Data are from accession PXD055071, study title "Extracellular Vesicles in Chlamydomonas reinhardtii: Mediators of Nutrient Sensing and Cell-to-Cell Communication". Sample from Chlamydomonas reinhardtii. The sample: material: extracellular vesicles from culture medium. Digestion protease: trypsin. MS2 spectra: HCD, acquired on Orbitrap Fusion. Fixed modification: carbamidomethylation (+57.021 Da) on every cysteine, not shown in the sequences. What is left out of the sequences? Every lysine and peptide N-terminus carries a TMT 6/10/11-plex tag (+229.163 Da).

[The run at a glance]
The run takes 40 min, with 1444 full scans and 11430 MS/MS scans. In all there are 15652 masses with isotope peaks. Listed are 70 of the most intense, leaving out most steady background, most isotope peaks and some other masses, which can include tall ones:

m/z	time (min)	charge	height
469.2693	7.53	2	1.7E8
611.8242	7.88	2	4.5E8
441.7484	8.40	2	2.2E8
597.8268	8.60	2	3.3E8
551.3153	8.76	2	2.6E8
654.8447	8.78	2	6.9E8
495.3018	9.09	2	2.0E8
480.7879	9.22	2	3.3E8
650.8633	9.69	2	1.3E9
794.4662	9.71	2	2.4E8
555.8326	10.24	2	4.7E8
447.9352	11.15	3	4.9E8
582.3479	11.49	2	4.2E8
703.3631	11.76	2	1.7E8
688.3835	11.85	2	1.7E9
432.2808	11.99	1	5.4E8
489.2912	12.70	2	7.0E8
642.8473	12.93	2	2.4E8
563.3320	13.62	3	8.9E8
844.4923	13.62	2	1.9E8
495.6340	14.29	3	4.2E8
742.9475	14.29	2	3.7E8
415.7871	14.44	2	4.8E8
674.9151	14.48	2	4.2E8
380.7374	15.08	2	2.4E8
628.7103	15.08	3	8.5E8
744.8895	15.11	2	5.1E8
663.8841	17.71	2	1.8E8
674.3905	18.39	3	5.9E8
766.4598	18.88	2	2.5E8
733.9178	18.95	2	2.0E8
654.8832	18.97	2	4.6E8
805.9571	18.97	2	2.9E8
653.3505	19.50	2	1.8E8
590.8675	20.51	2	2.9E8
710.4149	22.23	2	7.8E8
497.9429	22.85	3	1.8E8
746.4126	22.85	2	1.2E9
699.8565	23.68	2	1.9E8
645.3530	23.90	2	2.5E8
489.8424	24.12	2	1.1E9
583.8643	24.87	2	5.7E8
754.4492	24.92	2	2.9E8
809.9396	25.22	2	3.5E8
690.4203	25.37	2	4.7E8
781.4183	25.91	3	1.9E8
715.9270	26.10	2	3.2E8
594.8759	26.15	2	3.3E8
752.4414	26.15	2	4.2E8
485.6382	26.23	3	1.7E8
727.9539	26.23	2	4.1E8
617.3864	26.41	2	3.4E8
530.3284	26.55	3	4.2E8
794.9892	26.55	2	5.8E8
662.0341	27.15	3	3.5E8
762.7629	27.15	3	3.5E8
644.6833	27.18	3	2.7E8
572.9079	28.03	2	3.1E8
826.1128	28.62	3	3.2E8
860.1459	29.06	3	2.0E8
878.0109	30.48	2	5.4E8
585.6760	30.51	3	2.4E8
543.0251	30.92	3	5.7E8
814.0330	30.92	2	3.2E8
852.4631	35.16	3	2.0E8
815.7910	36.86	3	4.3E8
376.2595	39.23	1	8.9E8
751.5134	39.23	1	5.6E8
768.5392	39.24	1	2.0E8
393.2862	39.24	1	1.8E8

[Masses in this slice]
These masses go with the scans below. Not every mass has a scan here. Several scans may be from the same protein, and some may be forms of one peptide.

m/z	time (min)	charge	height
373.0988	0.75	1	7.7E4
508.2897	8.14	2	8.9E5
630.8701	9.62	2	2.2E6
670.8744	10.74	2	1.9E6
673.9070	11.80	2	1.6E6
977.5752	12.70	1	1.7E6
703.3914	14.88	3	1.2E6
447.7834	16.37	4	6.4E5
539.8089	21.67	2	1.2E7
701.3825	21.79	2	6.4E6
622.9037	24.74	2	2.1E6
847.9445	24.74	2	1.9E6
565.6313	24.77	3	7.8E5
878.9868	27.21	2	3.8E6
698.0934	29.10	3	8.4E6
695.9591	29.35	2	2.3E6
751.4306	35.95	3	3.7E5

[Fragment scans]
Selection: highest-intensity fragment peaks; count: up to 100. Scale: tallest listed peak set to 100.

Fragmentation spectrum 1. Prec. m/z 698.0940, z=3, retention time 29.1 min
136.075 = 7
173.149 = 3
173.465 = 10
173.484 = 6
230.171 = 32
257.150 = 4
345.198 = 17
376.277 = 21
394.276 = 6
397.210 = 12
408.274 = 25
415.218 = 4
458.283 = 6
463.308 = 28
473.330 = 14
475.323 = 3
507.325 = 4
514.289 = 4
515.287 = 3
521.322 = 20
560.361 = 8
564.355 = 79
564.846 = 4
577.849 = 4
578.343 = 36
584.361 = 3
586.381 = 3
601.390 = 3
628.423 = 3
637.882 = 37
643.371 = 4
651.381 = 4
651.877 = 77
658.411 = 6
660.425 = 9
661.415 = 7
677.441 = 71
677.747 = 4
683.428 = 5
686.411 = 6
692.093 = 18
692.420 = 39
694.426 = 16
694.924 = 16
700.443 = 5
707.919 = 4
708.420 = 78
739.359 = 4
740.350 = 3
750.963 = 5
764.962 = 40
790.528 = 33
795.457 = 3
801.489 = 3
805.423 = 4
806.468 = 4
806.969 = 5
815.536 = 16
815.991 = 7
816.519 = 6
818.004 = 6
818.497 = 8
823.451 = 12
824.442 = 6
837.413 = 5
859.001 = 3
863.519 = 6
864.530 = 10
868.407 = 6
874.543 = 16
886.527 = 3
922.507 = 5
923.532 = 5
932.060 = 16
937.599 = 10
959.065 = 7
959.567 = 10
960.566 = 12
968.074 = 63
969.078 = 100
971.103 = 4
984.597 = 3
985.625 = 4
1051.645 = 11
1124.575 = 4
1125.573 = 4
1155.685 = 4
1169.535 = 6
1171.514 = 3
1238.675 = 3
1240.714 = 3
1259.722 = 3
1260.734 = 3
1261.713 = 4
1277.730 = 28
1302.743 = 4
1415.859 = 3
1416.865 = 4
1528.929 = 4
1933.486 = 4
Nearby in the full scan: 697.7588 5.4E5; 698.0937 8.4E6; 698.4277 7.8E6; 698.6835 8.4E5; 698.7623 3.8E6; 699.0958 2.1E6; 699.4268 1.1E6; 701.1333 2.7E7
Annotation: y1 +K (376.277), y2 +S (463.308), y3 +T (564.355), y4 +L (677.441), y5 +L (790.528), y6 +F (937.599), y7 +N (1051.645), y9 +PE (1277.730), y10++ +K (818.004), y11++ +L (874.543), b1 +D (345.198), b2 +L (458.283), b3 +K (815.536), b3++ (408.274), b5++ +PE (521.322), b6 +N (1155.685), b6++ (578.343), b7 +F (1302.743), b7++ (651.877), b8++ +L (708.420), b9 +L (1528.929), b9++ (764.962), b11++ +TS (859.001), y9-H2O (1259.722), b7-NH3++ (643.371), b10-NH3++ (806.969), p-H2O+++ (692.093), p-NH3+++ (692.420), int. KPE (584.361), cleaved tag (230.171), y9-H2O 13C (1260.734)
Top candidate: DLKPENFLLTSK, probability 0.99
Source protein: Calcium-dependent protein kinase (CrCDPK1, A8IHF4)

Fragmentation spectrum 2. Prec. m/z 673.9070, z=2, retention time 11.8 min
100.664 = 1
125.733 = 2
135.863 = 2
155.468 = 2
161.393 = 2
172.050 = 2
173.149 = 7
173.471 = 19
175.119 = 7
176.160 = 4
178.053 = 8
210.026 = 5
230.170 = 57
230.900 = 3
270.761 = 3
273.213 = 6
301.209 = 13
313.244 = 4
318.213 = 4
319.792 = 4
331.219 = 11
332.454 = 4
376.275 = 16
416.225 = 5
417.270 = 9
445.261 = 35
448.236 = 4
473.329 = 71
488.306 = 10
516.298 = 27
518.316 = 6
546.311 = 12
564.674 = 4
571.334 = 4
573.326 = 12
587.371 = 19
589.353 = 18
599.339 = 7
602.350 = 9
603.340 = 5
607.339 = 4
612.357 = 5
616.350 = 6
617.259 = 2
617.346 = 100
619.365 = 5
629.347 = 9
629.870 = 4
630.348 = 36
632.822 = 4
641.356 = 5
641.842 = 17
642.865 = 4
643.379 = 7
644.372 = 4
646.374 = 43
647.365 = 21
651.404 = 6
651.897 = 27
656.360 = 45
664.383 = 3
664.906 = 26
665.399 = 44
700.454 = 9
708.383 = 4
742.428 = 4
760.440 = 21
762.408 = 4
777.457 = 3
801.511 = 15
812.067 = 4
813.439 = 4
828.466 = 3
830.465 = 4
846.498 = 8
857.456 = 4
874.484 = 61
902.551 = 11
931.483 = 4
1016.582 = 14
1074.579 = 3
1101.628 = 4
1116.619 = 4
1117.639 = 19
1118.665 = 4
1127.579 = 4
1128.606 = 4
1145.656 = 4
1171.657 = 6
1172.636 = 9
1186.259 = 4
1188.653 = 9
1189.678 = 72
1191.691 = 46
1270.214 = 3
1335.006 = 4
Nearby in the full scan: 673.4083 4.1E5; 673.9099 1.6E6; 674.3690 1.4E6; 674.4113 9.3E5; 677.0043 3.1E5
Annotation: y1 +K (376.275), y2 +P (473.329), y3 +N (587.371), y4 +L (700.454), y5 +T (801.511), y6 +T (902.551), y7 +N (1016.582), b1 +T (331.219), b2 +N (445.261), b3 +T (546.311), b4 +T (647.365), b5 +L (760.440), b6 +N (874.484), b4-H2O (629.347), b5-H2O (742.428), b6-NH3 (857.456), a2 (417.270), a3 (518.316), a4 (619.365), p-H2O++ (664.906), p-NH3++ (665.399), cleaved tag (230.170)
Top candidate: TNTTLNPK, probability 0.99
Source protein: RIB72 protein (CHLRE_02g091700v5, Q8LKK4)

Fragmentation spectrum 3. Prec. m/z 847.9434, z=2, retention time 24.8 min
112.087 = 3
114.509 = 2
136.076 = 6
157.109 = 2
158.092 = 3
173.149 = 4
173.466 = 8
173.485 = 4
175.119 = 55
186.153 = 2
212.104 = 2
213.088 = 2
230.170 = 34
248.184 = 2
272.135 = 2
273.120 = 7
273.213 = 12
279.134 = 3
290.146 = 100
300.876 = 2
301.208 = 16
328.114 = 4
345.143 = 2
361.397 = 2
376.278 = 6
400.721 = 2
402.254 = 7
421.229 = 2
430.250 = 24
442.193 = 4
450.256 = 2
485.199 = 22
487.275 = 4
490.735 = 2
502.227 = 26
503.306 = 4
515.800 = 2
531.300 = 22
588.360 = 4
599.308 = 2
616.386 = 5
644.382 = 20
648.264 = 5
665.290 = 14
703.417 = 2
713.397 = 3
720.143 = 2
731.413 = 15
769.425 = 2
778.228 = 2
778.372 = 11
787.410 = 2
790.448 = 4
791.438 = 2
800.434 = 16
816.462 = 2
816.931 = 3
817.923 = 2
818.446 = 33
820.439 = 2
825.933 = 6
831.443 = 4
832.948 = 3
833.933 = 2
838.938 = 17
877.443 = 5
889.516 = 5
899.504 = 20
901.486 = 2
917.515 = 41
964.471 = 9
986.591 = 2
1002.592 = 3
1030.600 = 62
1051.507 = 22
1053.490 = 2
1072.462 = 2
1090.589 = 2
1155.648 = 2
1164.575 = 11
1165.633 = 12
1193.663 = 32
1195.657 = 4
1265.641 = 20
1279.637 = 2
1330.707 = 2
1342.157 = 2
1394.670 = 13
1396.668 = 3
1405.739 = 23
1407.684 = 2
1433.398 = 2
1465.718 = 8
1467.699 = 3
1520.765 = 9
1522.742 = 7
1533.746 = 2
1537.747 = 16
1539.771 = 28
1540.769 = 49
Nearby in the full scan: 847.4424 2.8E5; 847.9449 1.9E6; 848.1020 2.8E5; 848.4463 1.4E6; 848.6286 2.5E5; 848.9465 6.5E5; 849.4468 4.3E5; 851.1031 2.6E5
Annotation: y1 +R (175.119), y2 +D (290.146), y4 +PD (502.227), y5 +Y (665.290), y6 +L (778.372), y7 +V (877.443), y8 +S (964.471), y9 +S (1051.507), y11 +TL (1265.641), y12 +E (1394.670), b1 +A (301.208), b2 +E (430.250), b3 +T (531.300), b4 +L (644.382), b5 +S (731.413), b6 +S (818.446), b7 +V (917.515), b8 +L (1030.600), b9 +Y (1193.663), b11 +PD (1405.739), b12 +D (1520.765), y1-H2O (157.109), y1-NH3 (158.092), y2-H2O (272.135), y2-NH3 (273.120), y4-NH3 (485.199), y5-NH3 (648.264), b5-H2O (713.397), b6-H2O (800.434), b7-H2O (899.504), a1 (273.213), a2 (402.254), a3 (503.306), a4 (616.386), a5 (703.417), a6 (790.448), a7 (889.516), p-H2O++ (838.938), int. PD (213.088), int. PDD (328.114), Imm-R-NH3 (112.087), Imm-Y (136.076), cleaved tag (230.170)
Top candidate: AETLSSVLYPDDR, probability 0.99
Source protein: Alpha-1,4 glucan phosphorylase (CHLRE_12g552200v5, A8IYK1)

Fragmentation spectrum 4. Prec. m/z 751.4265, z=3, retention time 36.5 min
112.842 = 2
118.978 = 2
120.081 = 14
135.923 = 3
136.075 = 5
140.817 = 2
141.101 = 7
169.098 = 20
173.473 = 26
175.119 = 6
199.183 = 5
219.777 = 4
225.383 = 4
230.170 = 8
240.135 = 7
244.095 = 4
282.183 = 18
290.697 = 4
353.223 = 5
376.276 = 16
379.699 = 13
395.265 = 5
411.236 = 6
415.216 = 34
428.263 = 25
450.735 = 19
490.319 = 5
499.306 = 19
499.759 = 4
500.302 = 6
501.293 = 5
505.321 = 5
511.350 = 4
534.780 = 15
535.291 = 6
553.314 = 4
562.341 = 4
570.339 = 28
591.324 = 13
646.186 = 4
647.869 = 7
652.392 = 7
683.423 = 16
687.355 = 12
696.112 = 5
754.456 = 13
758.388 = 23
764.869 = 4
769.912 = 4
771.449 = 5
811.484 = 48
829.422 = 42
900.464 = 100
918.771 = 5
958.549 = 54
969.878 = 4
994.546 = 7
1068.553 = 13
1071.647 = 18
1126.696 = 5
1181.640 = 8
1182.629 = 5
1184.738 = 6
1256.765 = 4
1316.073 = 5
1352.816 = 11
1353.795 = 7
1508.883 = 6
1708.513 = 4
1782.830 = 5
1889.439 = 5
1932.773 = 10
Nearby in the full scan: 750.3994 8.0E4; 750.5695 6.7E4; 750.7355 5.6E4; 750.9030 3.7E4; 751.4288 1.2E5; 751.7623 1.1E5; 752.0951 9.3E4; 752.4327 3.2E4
Annotation: y1 +R (175.119), y4 +PGV (428.263), y5 +A (499.306), y6 +A (570.339), y7 +L (683.423), y8 +A (754.456), y9 +G (811.484), y10 +F (958.549), y11 +I (1071.647), y12 +L (1184.738), y14 +PA (1352.816), b3 +AAE (501.293), b5 +AD (687.355), b6 +A (758.388), b7 +A (829.422), b8 +A (900.464), b10 +PA (1068.553), b11 +L (1181.640), y4-NH3 (411.236), y6-NH3 (553.314), int. AP-CO (141.101), int. AP (169.098), int. AAP (240.135), int. PAL (282.183), int. PALI (395.265), Imm-F (120.081), cleaved tag (230.170)
Top candidate: AAEADAAAPALIFGALAAPGVR, probability 0.99
Source protein: Uncharacterized protein (CHLRE_04g219150v5, A0A2K3DU39)

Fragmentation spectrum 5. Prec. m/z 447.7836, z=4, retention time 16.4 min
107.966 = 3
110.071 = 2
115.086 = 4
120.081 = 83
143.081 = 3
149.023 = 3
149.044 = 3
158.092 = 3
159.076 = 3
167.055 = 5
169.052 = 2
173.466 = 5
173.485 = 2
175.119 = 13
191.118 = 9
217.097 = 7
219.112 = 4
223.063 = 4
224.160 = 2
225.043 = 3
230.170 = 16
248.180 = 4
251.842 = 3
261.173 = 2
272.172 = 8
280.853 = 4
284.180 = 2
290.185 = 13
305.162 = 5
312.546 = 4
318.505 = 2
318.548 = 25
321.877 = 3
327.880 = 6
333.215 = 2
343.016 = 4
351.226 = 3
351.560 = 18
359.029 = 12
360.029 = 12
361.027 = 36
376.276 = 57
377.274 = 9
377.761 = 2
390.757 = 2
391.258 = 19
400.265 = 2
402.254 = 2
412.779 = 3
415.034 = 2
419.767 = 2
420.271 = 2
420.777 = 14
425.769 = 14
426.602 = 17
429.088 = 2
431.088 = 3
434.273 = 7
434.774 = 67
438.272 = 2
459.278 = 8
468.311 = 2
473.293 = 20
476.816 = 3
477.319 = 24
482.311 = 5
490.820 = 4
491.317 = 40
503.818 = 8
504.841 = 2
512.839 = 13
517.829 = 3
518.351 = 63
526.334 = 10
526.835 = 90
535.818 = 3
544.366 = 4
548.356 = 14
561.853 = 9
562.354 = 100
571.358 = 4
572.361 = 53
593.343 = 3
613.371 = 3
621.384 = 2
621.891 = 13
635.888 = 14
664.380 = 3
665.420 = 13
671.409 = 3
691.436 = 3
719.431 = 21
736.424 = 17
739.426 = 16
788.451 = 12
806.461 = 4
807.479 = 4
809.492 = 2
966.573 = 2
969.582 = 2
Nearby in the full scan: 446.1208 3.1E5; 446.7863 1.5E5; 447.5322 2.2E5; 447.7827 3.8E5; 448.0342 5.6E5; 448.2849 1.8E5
Annotation: y1 +K (376.276), y2++ +A (224.160), y3 +A (518.351), y4 +F (665.420), y4++ (333.215), b3++ +KGH (391.258), b3+++ (261.173), b4++ +S (434.774), b4+++ (290.185), b5++ +I (491.317), b5+++ (327.880), b6++ +A (526.835), b6+++ (351.560), b7++ +A (562.354), b8++ +F (635.888), b9++ +A (671.409), y5-NH3 (719.431), b4-H2O++ (425.769), b5-H2O++ (482.311), b6-H2O++ (517.829), int. AA-CO (115.086), int. AA (143.081), int. AF-CO (191.118), int. AF (219.112), Imm-H (110.071), Imm-F (120.081), cleaved tag (230.170)
Top candidate: KGHSIAAFAAK, probability 0.99
Source protein: SRCR domain-containing protein (CHLRE_10g420850v5, A0A2K3D963)

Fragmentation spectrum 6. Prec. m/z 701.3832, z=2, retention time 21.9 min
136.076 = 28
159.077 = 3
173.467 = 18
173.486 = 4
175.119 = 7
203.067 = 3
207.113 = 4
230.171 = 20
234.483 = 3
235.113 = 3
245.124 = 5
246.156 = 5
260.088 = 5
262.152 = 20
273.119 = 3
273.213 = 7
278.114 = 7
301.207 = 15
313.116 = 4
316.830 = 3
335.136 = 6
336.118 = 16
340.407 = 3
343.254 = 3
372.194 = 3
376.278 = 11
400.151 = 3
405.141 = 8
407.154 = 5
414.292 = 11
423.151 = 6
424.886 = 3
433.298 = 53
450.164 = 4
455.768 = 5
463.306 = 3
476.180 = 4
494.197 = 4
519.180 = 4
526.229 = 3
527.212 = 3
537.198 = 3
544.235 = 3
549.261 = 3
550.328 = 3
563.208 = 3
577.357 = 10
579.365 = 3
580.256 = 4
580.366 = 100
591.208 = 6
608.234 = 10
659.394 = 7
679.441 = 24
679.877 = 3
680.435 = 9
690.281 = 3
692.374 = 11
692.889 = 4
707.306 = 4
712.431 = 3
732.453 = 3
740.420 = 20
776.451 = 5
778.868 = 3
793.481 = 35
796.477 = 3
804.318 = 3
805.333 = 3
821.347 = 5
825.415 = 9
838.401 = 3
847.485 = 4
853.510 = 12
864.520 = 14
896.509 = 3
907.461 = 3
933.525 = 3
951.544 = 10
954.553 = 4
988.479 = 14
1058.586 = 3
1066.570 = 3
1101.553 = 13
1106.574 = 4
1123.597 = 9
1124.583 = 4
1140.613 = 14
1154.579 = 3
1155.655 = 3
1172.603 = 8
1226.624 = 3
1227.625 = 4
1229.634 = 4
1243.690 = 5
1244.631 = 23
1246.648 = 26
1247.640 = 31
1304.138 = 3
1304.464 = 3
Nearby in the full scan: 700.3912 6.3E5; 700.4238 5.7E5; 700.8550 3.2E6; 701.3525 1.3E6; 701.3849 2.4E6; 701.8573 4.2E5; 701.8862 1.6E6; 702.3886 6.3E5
Annotation: y1 +R (175.119), y2 +S (262.152), y5 +TGE (549.261), y7 +YI (825.415), y8 +Y (988.479), y9 +I (1101.553), b1 +A (301.207), b2 +I (414.292), b3 +Y (577.357), b4 +Y (740.420), b5 +I (853.510), b6 +T (954.553), b8 +GE (1140.613), y2-NH3 (245.124), a1 (273.213), p-H2O++ (692.374), Imm-Y (136.076), cleaved tag (230.171)
Top candidate: AIYYITGESR, probability 0.99
Source protein: Histidine kinase/HSP90-like ATPase domain-containing protein (CHLRE_09g386750v5, A8J1U1)

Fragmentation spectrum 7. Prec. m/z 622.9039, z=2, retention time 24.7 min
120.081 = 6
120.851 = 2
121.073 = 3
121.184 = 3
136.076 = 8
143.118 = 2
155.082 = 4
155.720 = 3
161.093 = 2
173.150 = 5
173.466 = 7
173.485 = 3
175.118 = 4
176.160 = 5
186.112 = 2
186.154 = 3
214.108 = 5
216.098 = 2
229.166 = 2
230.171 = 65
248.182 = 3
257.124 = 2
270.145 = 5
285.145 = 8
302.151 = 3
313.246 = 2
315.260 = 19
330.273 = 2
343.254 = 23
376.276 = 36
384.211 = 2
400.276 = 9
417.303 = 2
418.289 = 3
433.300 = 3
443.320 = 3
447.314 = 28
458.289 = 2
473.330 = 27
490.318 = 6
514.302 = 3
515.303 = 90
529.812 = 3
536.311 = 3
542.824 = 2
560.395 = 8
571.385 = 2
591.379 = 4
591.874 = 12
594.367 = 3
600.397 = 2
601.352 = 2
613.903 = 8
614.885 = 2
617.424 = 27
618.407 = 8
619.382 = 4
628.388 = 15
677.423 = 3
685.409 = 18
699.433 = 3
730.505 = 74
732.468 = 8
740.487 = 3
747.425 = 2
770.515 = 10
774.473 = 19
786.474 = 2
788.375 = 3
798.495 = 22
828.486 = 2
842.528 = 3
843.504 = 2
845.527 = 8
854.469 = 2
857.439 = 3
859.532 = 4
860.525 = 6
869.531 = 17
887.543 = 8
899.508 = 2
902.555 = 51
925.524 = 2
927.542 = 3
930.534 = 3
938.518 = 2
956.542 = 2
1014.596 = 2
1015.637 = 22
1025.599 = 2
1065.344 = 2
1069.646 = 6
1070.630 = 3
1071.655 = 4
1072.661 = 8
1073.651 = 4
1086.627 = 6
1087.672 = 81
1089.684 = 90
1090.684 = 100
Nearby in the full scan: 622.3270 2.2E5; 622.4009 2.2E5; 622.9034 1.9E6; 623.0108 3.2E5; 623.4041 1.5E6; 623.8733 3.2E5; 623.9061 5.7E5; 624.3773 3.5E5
Annotation: y1 +K (376.276), y2 +A (447.314), y3 +I (560.395), y4 +G (617.424), y5 +L (730.505), y6 +D (845.527), y7 +G (902.555), b1 +I (343.254), b2 +G (400.276), b3 +D (515.303), b4 +L (628.388), b5 +G (685.409), b6 +I (798.495), b7 +A (869.531), y4-NH3 (600.397), a1 (315.260), p-H2O++ (613.903), cleaved tag (230.171)
Top candidate: IGDLGIAK, probability 0.99
Source protein: non-specific serine/threonine protein kinase (CHLRE_12g560350v5, A0A2K3D5H6)

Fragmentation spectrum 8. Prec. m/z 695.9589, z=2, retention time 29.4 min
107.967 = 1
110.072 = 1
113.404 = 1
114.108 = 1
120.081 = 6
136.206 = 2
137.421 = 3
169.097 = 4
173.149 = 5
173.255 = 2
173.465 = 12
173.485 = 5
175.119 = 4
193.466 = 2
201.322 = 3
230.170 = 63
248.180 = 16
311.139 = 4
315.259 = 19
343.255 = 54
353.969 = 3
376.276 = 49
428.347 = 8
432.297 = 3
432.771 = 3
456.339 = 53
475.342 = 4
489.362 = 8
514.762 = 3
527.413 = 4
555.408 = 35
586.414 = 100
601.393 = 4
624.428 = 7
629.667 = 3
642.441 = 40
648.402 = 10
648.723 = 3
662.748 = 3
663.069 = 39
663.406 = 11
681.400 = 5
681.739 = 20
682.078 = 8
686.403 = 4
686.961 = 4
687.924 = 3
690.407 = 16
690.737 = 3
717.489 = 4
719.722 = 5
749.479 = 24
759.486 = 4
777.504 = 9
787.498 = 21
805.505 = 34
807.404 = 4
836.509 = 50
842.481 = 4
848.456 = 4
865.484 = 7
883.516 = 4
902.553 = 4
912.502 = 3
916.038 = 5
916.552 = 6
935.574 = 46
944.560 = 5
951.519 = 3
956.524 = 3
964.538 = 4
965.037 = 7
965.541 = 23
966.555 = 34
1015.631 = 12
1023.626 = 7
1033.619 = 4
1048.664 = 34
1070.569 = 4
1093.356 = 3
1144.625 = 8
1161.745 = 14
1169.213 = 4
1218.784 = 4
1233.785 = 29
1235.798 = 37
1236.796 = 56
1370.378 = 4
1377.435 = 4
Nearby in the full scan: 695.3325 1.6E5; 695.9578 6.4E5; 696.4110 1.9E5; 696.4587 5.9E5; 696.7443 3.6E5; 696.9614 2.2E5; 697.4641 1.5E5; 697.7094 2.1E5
Annotation: y1 +K (376.276), y2 +I (489.362), y3 +P (586.414), y4 +Y (749.479), y5 +S (836.509), y6 +V (935.574), y7 +I (1048.664), b1 +L (343.255), b2 +I (456.339), b3 +V (555.408), b4 +S (642.441), b5 +Y (805.505), b6 +P (902.553), b4-H2O (624.428), b5-H2O (787.498), a1 (315.259), a2 (428.347), a3 (527.413), a5 (777.504), cleaved tag (230.170)
Top candidate: LIVSYPIK, probability 0.99
Source protein: Alpha-1,4 glucan phosphorylase (CHLRE_12g552200v5, A8IYK1)

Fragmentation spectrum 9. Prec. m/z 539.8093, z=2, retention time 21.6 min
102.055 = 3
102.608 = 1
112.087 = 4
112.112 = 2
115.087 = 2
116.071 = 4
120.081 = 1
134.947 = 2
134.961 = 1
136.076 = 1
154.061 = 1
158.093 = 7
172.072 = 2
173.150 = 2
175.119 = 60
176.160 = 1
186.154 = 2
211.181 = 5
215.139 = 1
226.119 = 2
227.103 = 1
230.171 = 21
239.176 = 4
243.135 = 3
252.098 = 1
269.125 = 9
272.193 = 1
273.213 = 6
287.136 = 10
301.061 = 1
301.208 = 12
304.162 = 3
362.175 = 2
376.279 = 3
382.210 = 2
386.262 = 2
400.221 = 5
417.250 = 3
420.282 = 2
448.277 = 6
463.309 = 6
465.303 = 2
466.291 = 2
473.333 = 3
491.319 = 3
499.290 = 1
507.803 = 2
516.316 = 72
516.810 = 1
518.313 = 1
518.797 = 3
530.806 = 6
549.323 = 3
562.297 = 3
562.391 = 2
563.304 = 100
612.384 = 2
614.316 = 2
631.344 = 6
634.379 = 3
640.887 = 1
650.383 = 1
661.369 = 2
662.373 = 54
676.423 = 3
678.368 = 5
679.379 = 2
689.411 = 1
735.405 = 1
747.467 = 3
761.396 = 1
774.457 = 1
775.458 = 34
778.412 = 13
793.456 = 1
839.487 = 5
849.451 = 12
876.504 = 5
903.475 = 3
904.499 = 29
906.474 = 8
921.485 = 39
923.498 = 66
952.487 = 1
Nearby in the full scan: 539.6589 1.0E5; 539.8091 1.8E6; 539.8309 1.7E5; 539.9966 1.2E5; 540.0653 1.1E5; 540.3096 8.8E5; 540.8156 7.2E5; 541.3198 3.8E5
Annotation: y1 +R (175.119), y2 +E (304.162), y3 +L (417.250), y4 +V (516.316), y5 +D (631.344), y6 +F (778.412), b1 +A (301.208), b2 +F (448.277), b3 +D (563.304), b4 +V (662.373), b5 +L (775.458), b6 +E (904.499), y1-NH3 (158.093), y2-NH3 (287.136), y3-NH3 (400.221), y4-NH3 (499.290), y5-NH3 (614.316), a1 (273.213), a2 (420.282), a4 (634.379), a5 (747.467), a6 (876.504), p-H2O++ (530.806), int. LE-CO (215.139), int. LE (243.135), int. FDV (362.175), Imm-E (102.055), Imm-R-NH3 (112.087), Imm-F (120.081), cleaved tag (230.171)
Top candidate: AFDVLER, probability 0.99
Source protein: Intraflagellar transport protein 56 (DYF13, A8JA42)

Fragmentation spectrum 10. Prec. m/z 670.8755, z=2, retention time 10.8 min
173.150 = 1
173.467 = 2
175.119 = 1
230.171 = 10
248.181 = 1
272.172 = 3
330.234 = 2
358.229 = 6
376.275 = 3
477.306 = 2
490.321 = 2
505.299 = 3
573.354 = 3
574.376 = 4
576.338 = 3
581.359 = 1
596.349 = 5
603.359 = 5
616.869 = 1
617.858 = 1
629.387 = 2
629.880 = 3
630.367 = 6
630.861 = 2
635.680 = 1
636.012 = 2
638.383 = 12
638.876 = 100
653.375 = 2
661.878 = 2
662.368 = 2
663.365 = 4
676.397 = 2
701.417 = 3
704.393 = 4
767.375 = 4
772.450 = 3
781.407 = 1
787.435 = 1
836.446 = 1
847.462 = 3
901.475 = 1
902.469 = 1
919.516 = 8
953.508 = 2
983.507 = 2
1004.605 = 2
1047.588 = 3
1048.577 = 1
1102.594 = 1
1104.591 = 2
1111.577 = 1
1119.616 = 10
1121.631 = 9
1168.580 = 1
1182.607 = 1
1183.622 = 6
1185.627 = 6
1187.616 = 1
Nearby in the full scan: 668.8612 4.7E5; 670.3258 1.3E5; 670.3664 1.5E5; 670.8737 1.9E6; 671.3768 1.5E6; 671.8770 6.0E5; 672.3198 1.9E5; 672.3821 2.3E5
Annotation: y1 +K (376.275), y2 +N (490.321), y5 +AQM[+15.9949] (836.446), y6 +F (983.507), b1 +Q (358.229), b2 +F (505.299), b3 +A (576.338), b4 +Q (704.393), y3-CH4SO (573.354), y4-CH4SO (701.417), y5-CH4SO (772.450), y6-CH4SO (919.516), b5-CH4SO (787.435), b6-CH4SO (901.475), a1 (330.234), a2 (477.306), a4 (676.397), p-CH4SO++ (638.876), p-H2O++ (661.878), p-NH3++ (662.368), cleaved tag (230.171)
Top candidate: QFAQM[+15.9949]NK, probability 0.90
Source protein: Calcium-dependent protein kinase (CrCDPK1, A8IHF4)

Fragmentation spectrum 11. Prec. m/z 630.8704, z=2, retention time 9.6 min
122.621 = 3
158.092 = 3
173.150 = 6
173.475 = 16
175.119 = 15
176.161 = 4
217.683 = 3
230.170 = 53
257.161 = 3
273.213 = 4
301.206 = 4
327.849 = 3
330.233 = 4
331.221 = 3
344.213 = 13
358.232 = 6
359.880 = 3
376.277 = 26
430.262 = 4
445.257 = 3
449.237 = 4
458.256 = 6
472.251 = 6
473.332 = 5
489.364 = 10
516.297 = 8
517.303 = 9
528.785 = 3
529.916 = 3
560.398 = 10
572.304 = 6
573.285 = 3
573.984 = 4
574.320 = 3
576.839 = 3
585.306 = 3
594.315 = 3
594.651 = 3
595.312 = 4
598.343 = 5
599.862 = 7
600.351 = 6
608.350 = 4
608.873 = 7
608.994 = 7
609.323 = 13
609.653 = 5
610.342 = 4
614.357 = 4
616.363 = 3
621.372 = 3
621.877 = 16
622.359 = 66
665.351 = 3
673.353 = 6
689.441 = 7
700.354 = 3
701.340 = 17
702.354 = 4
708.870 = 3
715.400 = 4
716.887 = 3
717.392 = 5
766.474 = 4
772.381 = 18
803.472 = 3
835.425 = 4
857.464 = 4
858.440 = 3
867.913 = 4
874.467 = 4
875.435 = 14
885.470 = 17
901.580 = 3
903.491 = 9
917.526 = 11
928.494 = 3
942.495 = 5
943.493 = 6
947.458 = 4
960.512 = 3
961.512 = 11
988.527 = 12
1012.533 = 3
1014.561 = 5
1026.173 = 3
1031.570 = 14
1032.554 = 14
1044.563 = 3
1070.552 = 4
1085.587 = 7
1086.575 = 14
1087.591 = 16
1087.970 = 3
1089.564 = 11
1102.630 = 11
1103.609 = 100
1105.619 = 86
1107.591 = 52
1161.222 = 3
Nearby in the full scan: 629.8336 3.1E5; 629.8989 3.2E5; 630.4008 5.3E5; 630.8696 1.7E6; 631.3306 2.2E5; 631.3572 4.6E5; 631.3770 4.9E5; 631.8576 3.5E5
Annotation: y1 +K (376.277), y2 +L (489.364), y3 +A (560.398), y4 +E (689.441), y5 +N (803.472), y6 +N (917.526), b1 +N (344.213), b2 +N (458.256), b3 +N (572.304), b4 +E (701.340), b5 +A (772.381), b6 +L (885.470), a2 (430.262), a4 (673.353), p-NH3++ (622.359), cleaved tag (230.170)
Top candidate: NNNEALK, probability 0.99
Source protein: Calcium-dependent protein kinase (CrCDPK1, A8IHF4)

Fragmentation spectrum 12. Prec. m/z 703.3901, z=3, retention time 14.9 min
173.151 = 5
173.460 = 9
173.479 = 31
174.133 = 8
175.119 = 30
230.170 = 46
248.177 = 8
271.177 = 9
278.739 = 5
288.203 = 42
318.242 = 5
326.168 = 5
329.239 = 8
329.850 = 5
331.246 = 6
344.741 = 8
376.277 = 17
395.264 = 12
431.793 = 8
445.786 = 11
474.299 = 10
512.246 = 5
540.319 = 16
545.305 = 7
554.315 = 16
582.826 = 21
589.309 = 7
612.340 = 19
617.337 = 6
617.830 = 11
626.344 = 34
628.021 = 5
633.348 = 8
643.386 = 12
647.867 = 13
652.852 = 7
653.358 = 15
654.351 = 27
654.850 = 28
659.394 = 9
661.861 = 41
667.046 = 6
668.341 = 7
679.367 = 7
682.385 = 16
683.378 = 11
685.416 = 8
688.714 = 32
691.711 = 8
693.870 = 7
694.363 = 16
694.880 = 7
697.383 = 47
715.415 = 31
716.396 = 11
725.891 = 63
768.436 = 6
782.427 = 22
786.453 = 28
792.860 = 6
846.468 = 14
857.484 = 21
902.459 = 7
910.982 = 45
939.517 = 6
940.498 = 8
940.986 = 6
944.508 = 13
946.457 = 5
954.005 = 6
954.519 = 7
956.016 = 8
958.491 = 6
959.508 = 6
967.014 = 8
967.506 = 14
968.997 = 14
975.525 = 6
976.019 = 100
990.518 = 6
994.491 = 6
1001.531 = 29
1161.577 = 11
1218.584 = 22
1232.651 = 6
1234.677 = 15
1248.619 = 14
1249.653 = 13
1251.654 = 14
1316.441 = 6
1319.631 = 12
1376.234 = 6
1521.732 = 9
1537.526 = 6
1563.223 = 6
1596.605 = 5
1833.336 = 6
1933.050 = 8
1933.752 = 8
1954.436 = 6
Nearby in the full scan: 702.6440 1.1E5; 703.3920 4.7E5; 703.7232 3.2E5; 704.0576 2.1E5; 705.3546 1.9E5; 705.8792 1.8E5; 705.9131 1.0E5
Annotation: y1 +R (175.119), y2 +L (288.203), y4 +QE (545.305), y6 +GL (715.415), y7 +A (786.453), y8 +A (857.484), y9 +S (944.508), y10 +G (1001.531), y11 +C (1161.577), y12 +G (1218.584), y13 +T (1319.631), y15 +TT (1521.732), b2++ +KT (344.741), b3++ +T (395.264), b4++ +T (445.786), b5++ +G (474.299), b6++ +C (554.315), b7++ +G (582.826), b8 +S (1251.654), b8++ (626.344), b9++ +A (661.861), b10++ +A (697.383), b11++ +G (725.891), b12++ +L (782.427), b13++ +Q (846.468), b14++ +E (910.982), b15++ +L (967.506), y2-NH3 (271.177), y7-H2O (768.436), b8-H2O++ (617.337), b8-NH3++ (617.830), b9-H2O++ (652.852), b9-NH3++ (653.358), b14-NH3++ (902.459), cleaved tag (230.170)
Top candidate: KTTTGCGSAAGLQELR, probability 0.99
Source protein: SRCR domain-containing protein (CHLRE_10g420850v5, A0A2K3D963)

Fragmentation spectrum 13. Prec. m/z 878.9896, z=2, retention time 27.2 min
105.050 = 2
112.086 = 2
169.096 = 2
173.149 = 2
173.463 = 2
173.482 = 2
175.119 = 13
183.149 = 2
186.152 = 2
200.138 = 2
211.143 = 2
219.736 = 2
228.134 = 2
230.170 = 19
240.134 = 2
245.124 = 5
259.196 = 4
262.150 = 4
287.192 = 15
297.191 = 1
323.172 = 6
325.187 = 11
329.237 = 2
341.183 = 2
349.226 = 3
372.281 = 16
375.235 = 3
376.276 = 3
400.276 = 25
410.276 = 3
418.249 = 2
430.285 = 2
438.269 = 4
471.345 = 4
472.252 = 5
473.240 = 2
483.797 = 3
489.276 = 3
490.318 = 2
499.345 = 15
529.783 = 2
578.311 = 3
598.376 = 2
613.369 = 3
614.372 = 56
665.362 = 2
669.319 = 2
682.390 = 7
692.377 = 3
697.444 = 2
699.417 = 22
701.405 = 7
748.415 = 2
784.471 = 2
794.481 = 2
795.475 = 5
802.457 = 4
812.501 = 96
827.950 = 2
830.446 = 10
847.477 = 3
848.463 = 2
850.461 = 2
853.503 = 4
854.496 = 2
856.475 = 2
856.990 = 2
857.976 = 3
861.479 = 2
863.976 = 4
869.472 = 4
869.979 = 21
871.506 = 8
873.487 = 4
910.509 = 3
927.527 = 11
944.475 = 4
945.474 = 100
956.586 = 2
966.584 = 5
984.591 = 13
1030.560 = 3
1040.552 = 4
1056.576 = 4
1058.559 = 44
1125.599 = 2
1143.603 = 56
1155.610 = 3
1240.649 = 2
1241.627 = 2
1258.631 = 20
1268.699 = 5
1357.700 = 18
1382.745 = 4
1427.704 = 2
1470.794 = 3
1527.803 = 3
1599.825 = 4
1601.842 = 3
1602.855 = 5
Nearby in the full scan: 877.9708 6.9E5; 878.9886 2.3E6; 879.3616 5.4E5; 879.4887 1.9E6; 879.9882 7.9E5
Annotation: y1 +R (175.119), y2 +S (262.150), y3 +I (375.235), y4 +N (489.276), y6 +PL (699.417), y7 +L (812.501), y8 +D (927.527), y9 +E (1056.576), y10 +S (1143.603), y11 +D (1258.631), y12 +V (1357.700), y13 +I (1470.794), b1 +G (287.192), b2 +I (400.276), b3 +V (499.345), b4 +D (614.372), b5 +S (701.405), b6 +E (830.446), b7 +D (945.474), b8 +L (1058.559), b9 +P (1155.610), b10 +L (1268.699), b11 +N (1382.745), y2-NH3 (245.124), y4-NH3 (472.252), y6-NH3 (682.390), y7-NH3 (795.475), y10-H2O (1125.599), b8-H2O (1040.552), a1 (259.196), a2 (372.281), a3 (471.345), a6 (802.457), a8 (1030.560), p-H2O++ (869.979), int. LP-CO (183.149), int. LN-CO (200.138), int. LP (211.143), int. LN (228.134), int. PLN (325.187), int. LPLN (438.269), Imm-R-NH3 (112.086), cleaved tag (230.170)
Top candidate: GIVDSEDLPLNISR, probability 0.99
Source protein: Histidine kinase/HSP90-like ATPase domain-containing protein (CHLRE_09g386750v5, A8J1U1)

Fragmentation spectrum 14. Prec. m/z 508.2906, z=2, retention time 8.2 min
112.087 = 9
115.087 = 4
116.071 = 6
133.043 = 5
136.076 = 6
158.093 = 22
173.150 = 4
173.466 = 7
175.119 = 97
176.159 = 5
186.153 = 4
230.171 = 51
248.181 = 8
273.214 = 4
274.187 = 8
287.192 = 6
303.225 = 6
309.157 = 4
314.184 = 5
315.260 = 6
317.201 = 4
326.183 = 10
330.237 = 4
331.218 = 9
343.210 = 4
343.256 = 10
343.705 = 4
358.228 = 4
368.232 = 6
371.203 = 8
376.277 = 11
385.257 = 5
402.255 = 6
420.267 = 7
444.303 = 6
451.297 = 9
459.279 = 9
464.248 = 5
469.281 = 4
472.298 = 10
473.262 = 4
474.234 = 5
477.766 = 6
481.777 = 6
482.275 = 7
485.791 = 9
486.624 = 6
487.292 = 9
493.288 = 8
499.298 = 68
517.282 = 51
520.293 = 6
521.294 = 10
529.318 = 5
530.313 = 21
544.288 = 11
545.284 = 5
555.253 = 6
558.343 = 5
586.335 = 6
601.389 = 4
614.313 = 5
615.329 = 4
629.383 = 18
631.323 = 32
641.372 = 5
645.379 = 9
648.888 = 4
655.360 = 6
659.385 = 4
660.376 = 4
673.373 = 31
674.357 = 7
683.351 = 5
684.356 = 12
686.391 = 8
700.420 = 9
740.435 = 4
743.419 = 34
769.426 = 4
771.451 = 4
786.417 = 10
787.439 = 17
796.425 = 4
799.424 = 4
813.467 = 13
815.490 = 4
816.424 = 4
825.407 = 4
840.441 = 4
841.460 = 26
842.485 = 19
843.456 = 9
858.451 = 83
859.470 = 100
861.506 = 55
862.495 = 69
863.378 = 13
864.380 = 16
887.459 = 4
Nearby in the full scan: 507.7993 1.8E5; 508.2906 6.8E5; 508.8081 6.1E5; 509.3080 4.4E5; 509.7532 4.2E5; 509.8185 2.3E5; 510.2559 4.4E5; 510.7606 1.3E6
Annotation: y1 +R (175.119), y3 +PA (343.210), y6 +GGS (544.288), b1 +L (343.256), b2 +E (472.298), b3 +G (529.318), b4 +G (586.335), b5 +S (673.373), b7 +PA (841.460), y1-NH3 (158.093), y3-NH3 (326.183), b5-H2O (655.360), a1 (315.260), a2 (444.303), a4 (558.343), a5 (645.379), a7 (813.467), Imm-R-NH3 (112.087), cleaved tag (230.171)
Top candidate: LEGGSPAR, probability 0.90
Source protein: 3-methyl-2-oxobutanoate hydroxymethyltransferase (CHLRE_12g508550v5, A0A2K3D2Q6)

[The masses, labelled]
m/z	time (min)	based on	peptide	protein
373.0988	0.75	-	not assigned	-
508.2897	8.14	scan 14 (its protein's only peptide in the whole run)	LEGGSPAR	3-methyl-2-oxobutanoate hydroxymethyltransferase (A0A2K3D2Q6) (rests on one peptide)
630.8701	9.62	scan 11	NNNEALK	CrCDPK1
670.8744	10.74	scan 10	QFAQM[+15.9949]NK	CrCDPK1
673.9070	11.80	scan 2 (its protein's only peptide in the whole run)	TNTTLNPK	RIB72 protein (Q8LKK4) (rests on one peptide)
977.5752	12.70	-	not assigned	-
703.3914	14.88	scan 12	KTTTGCGSAAGLQELR	SRCR domain-containing protein (A0A2K3D963)
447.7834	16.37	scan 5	KGHSIAAFAAK	SRCR domain-containing protein (A0A2K3D963)
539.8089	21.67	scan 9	AFDVLER	DYF13
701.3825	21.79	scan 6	AIYYITGESR	Histidine kinase/HSP90-like ATPase domain-containing protein (A8J1U1)
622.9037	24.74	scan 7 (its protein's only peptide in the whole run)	IGDLGIAK	non-specific serine/threonine protein kinase (A0A2K3D5H6) (rests on one peptide)
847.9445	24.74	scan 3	AETLSSVLYPDDR	Alpha-1,4 glucan phosphorylase (A8IYK1)
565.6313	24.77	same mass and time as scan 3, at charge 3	AETLSSVLYPDDR	Alpha-1,4 glucan phosphorylase (A8IYK1)
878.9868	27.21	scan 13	GIVDSEDLPLNISR	Histidine kinase/HSP90-like ATPase domain-containing protein (A8J1U1)
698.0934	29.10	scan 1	DLKPENFLLTSK	CrCDPK1
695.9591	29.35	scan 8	LIVSYPIK	Alpha-1,4 glucan phosphorylase (A8IYK1)
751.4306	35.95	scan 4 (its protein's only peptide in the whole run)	AAEADAAAPALIFGALAAPGVR	Uncharacterized protein (A0A2K3DU39) (rests on one peptide)

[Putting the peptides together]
- Scans 1, 10 and 11: 3 peptides of Calcium-dependent protein kinase (CrCDPK1, A8IHF4). These scans cover residues 151-162, 306-312 and 464-470 of its 484 residues.
- Scans 3 and 8: 2 peptides of Alpha-1,4 glucan phosphorylase (CHLRE_12g552200v5, A8IYK1). These scans cover residues 360-367 and 442-454 of its 1010 residues.
- Scans 5 and 12: 2 peptides of SRCR domain-containing protein (CHLRE_10g420850v5, A0A2K3D963). These scans cover residues 278-293 and 467-477 of its 511 residues.
- Scans 6 and 13: 2 peptides of Histidine kinase/HSP90-like ATPase domain-containing protein (CHLRE_09g386750v5, A8J1U1). These scans cover residues 360-373 and 463-472 of its 705 residues.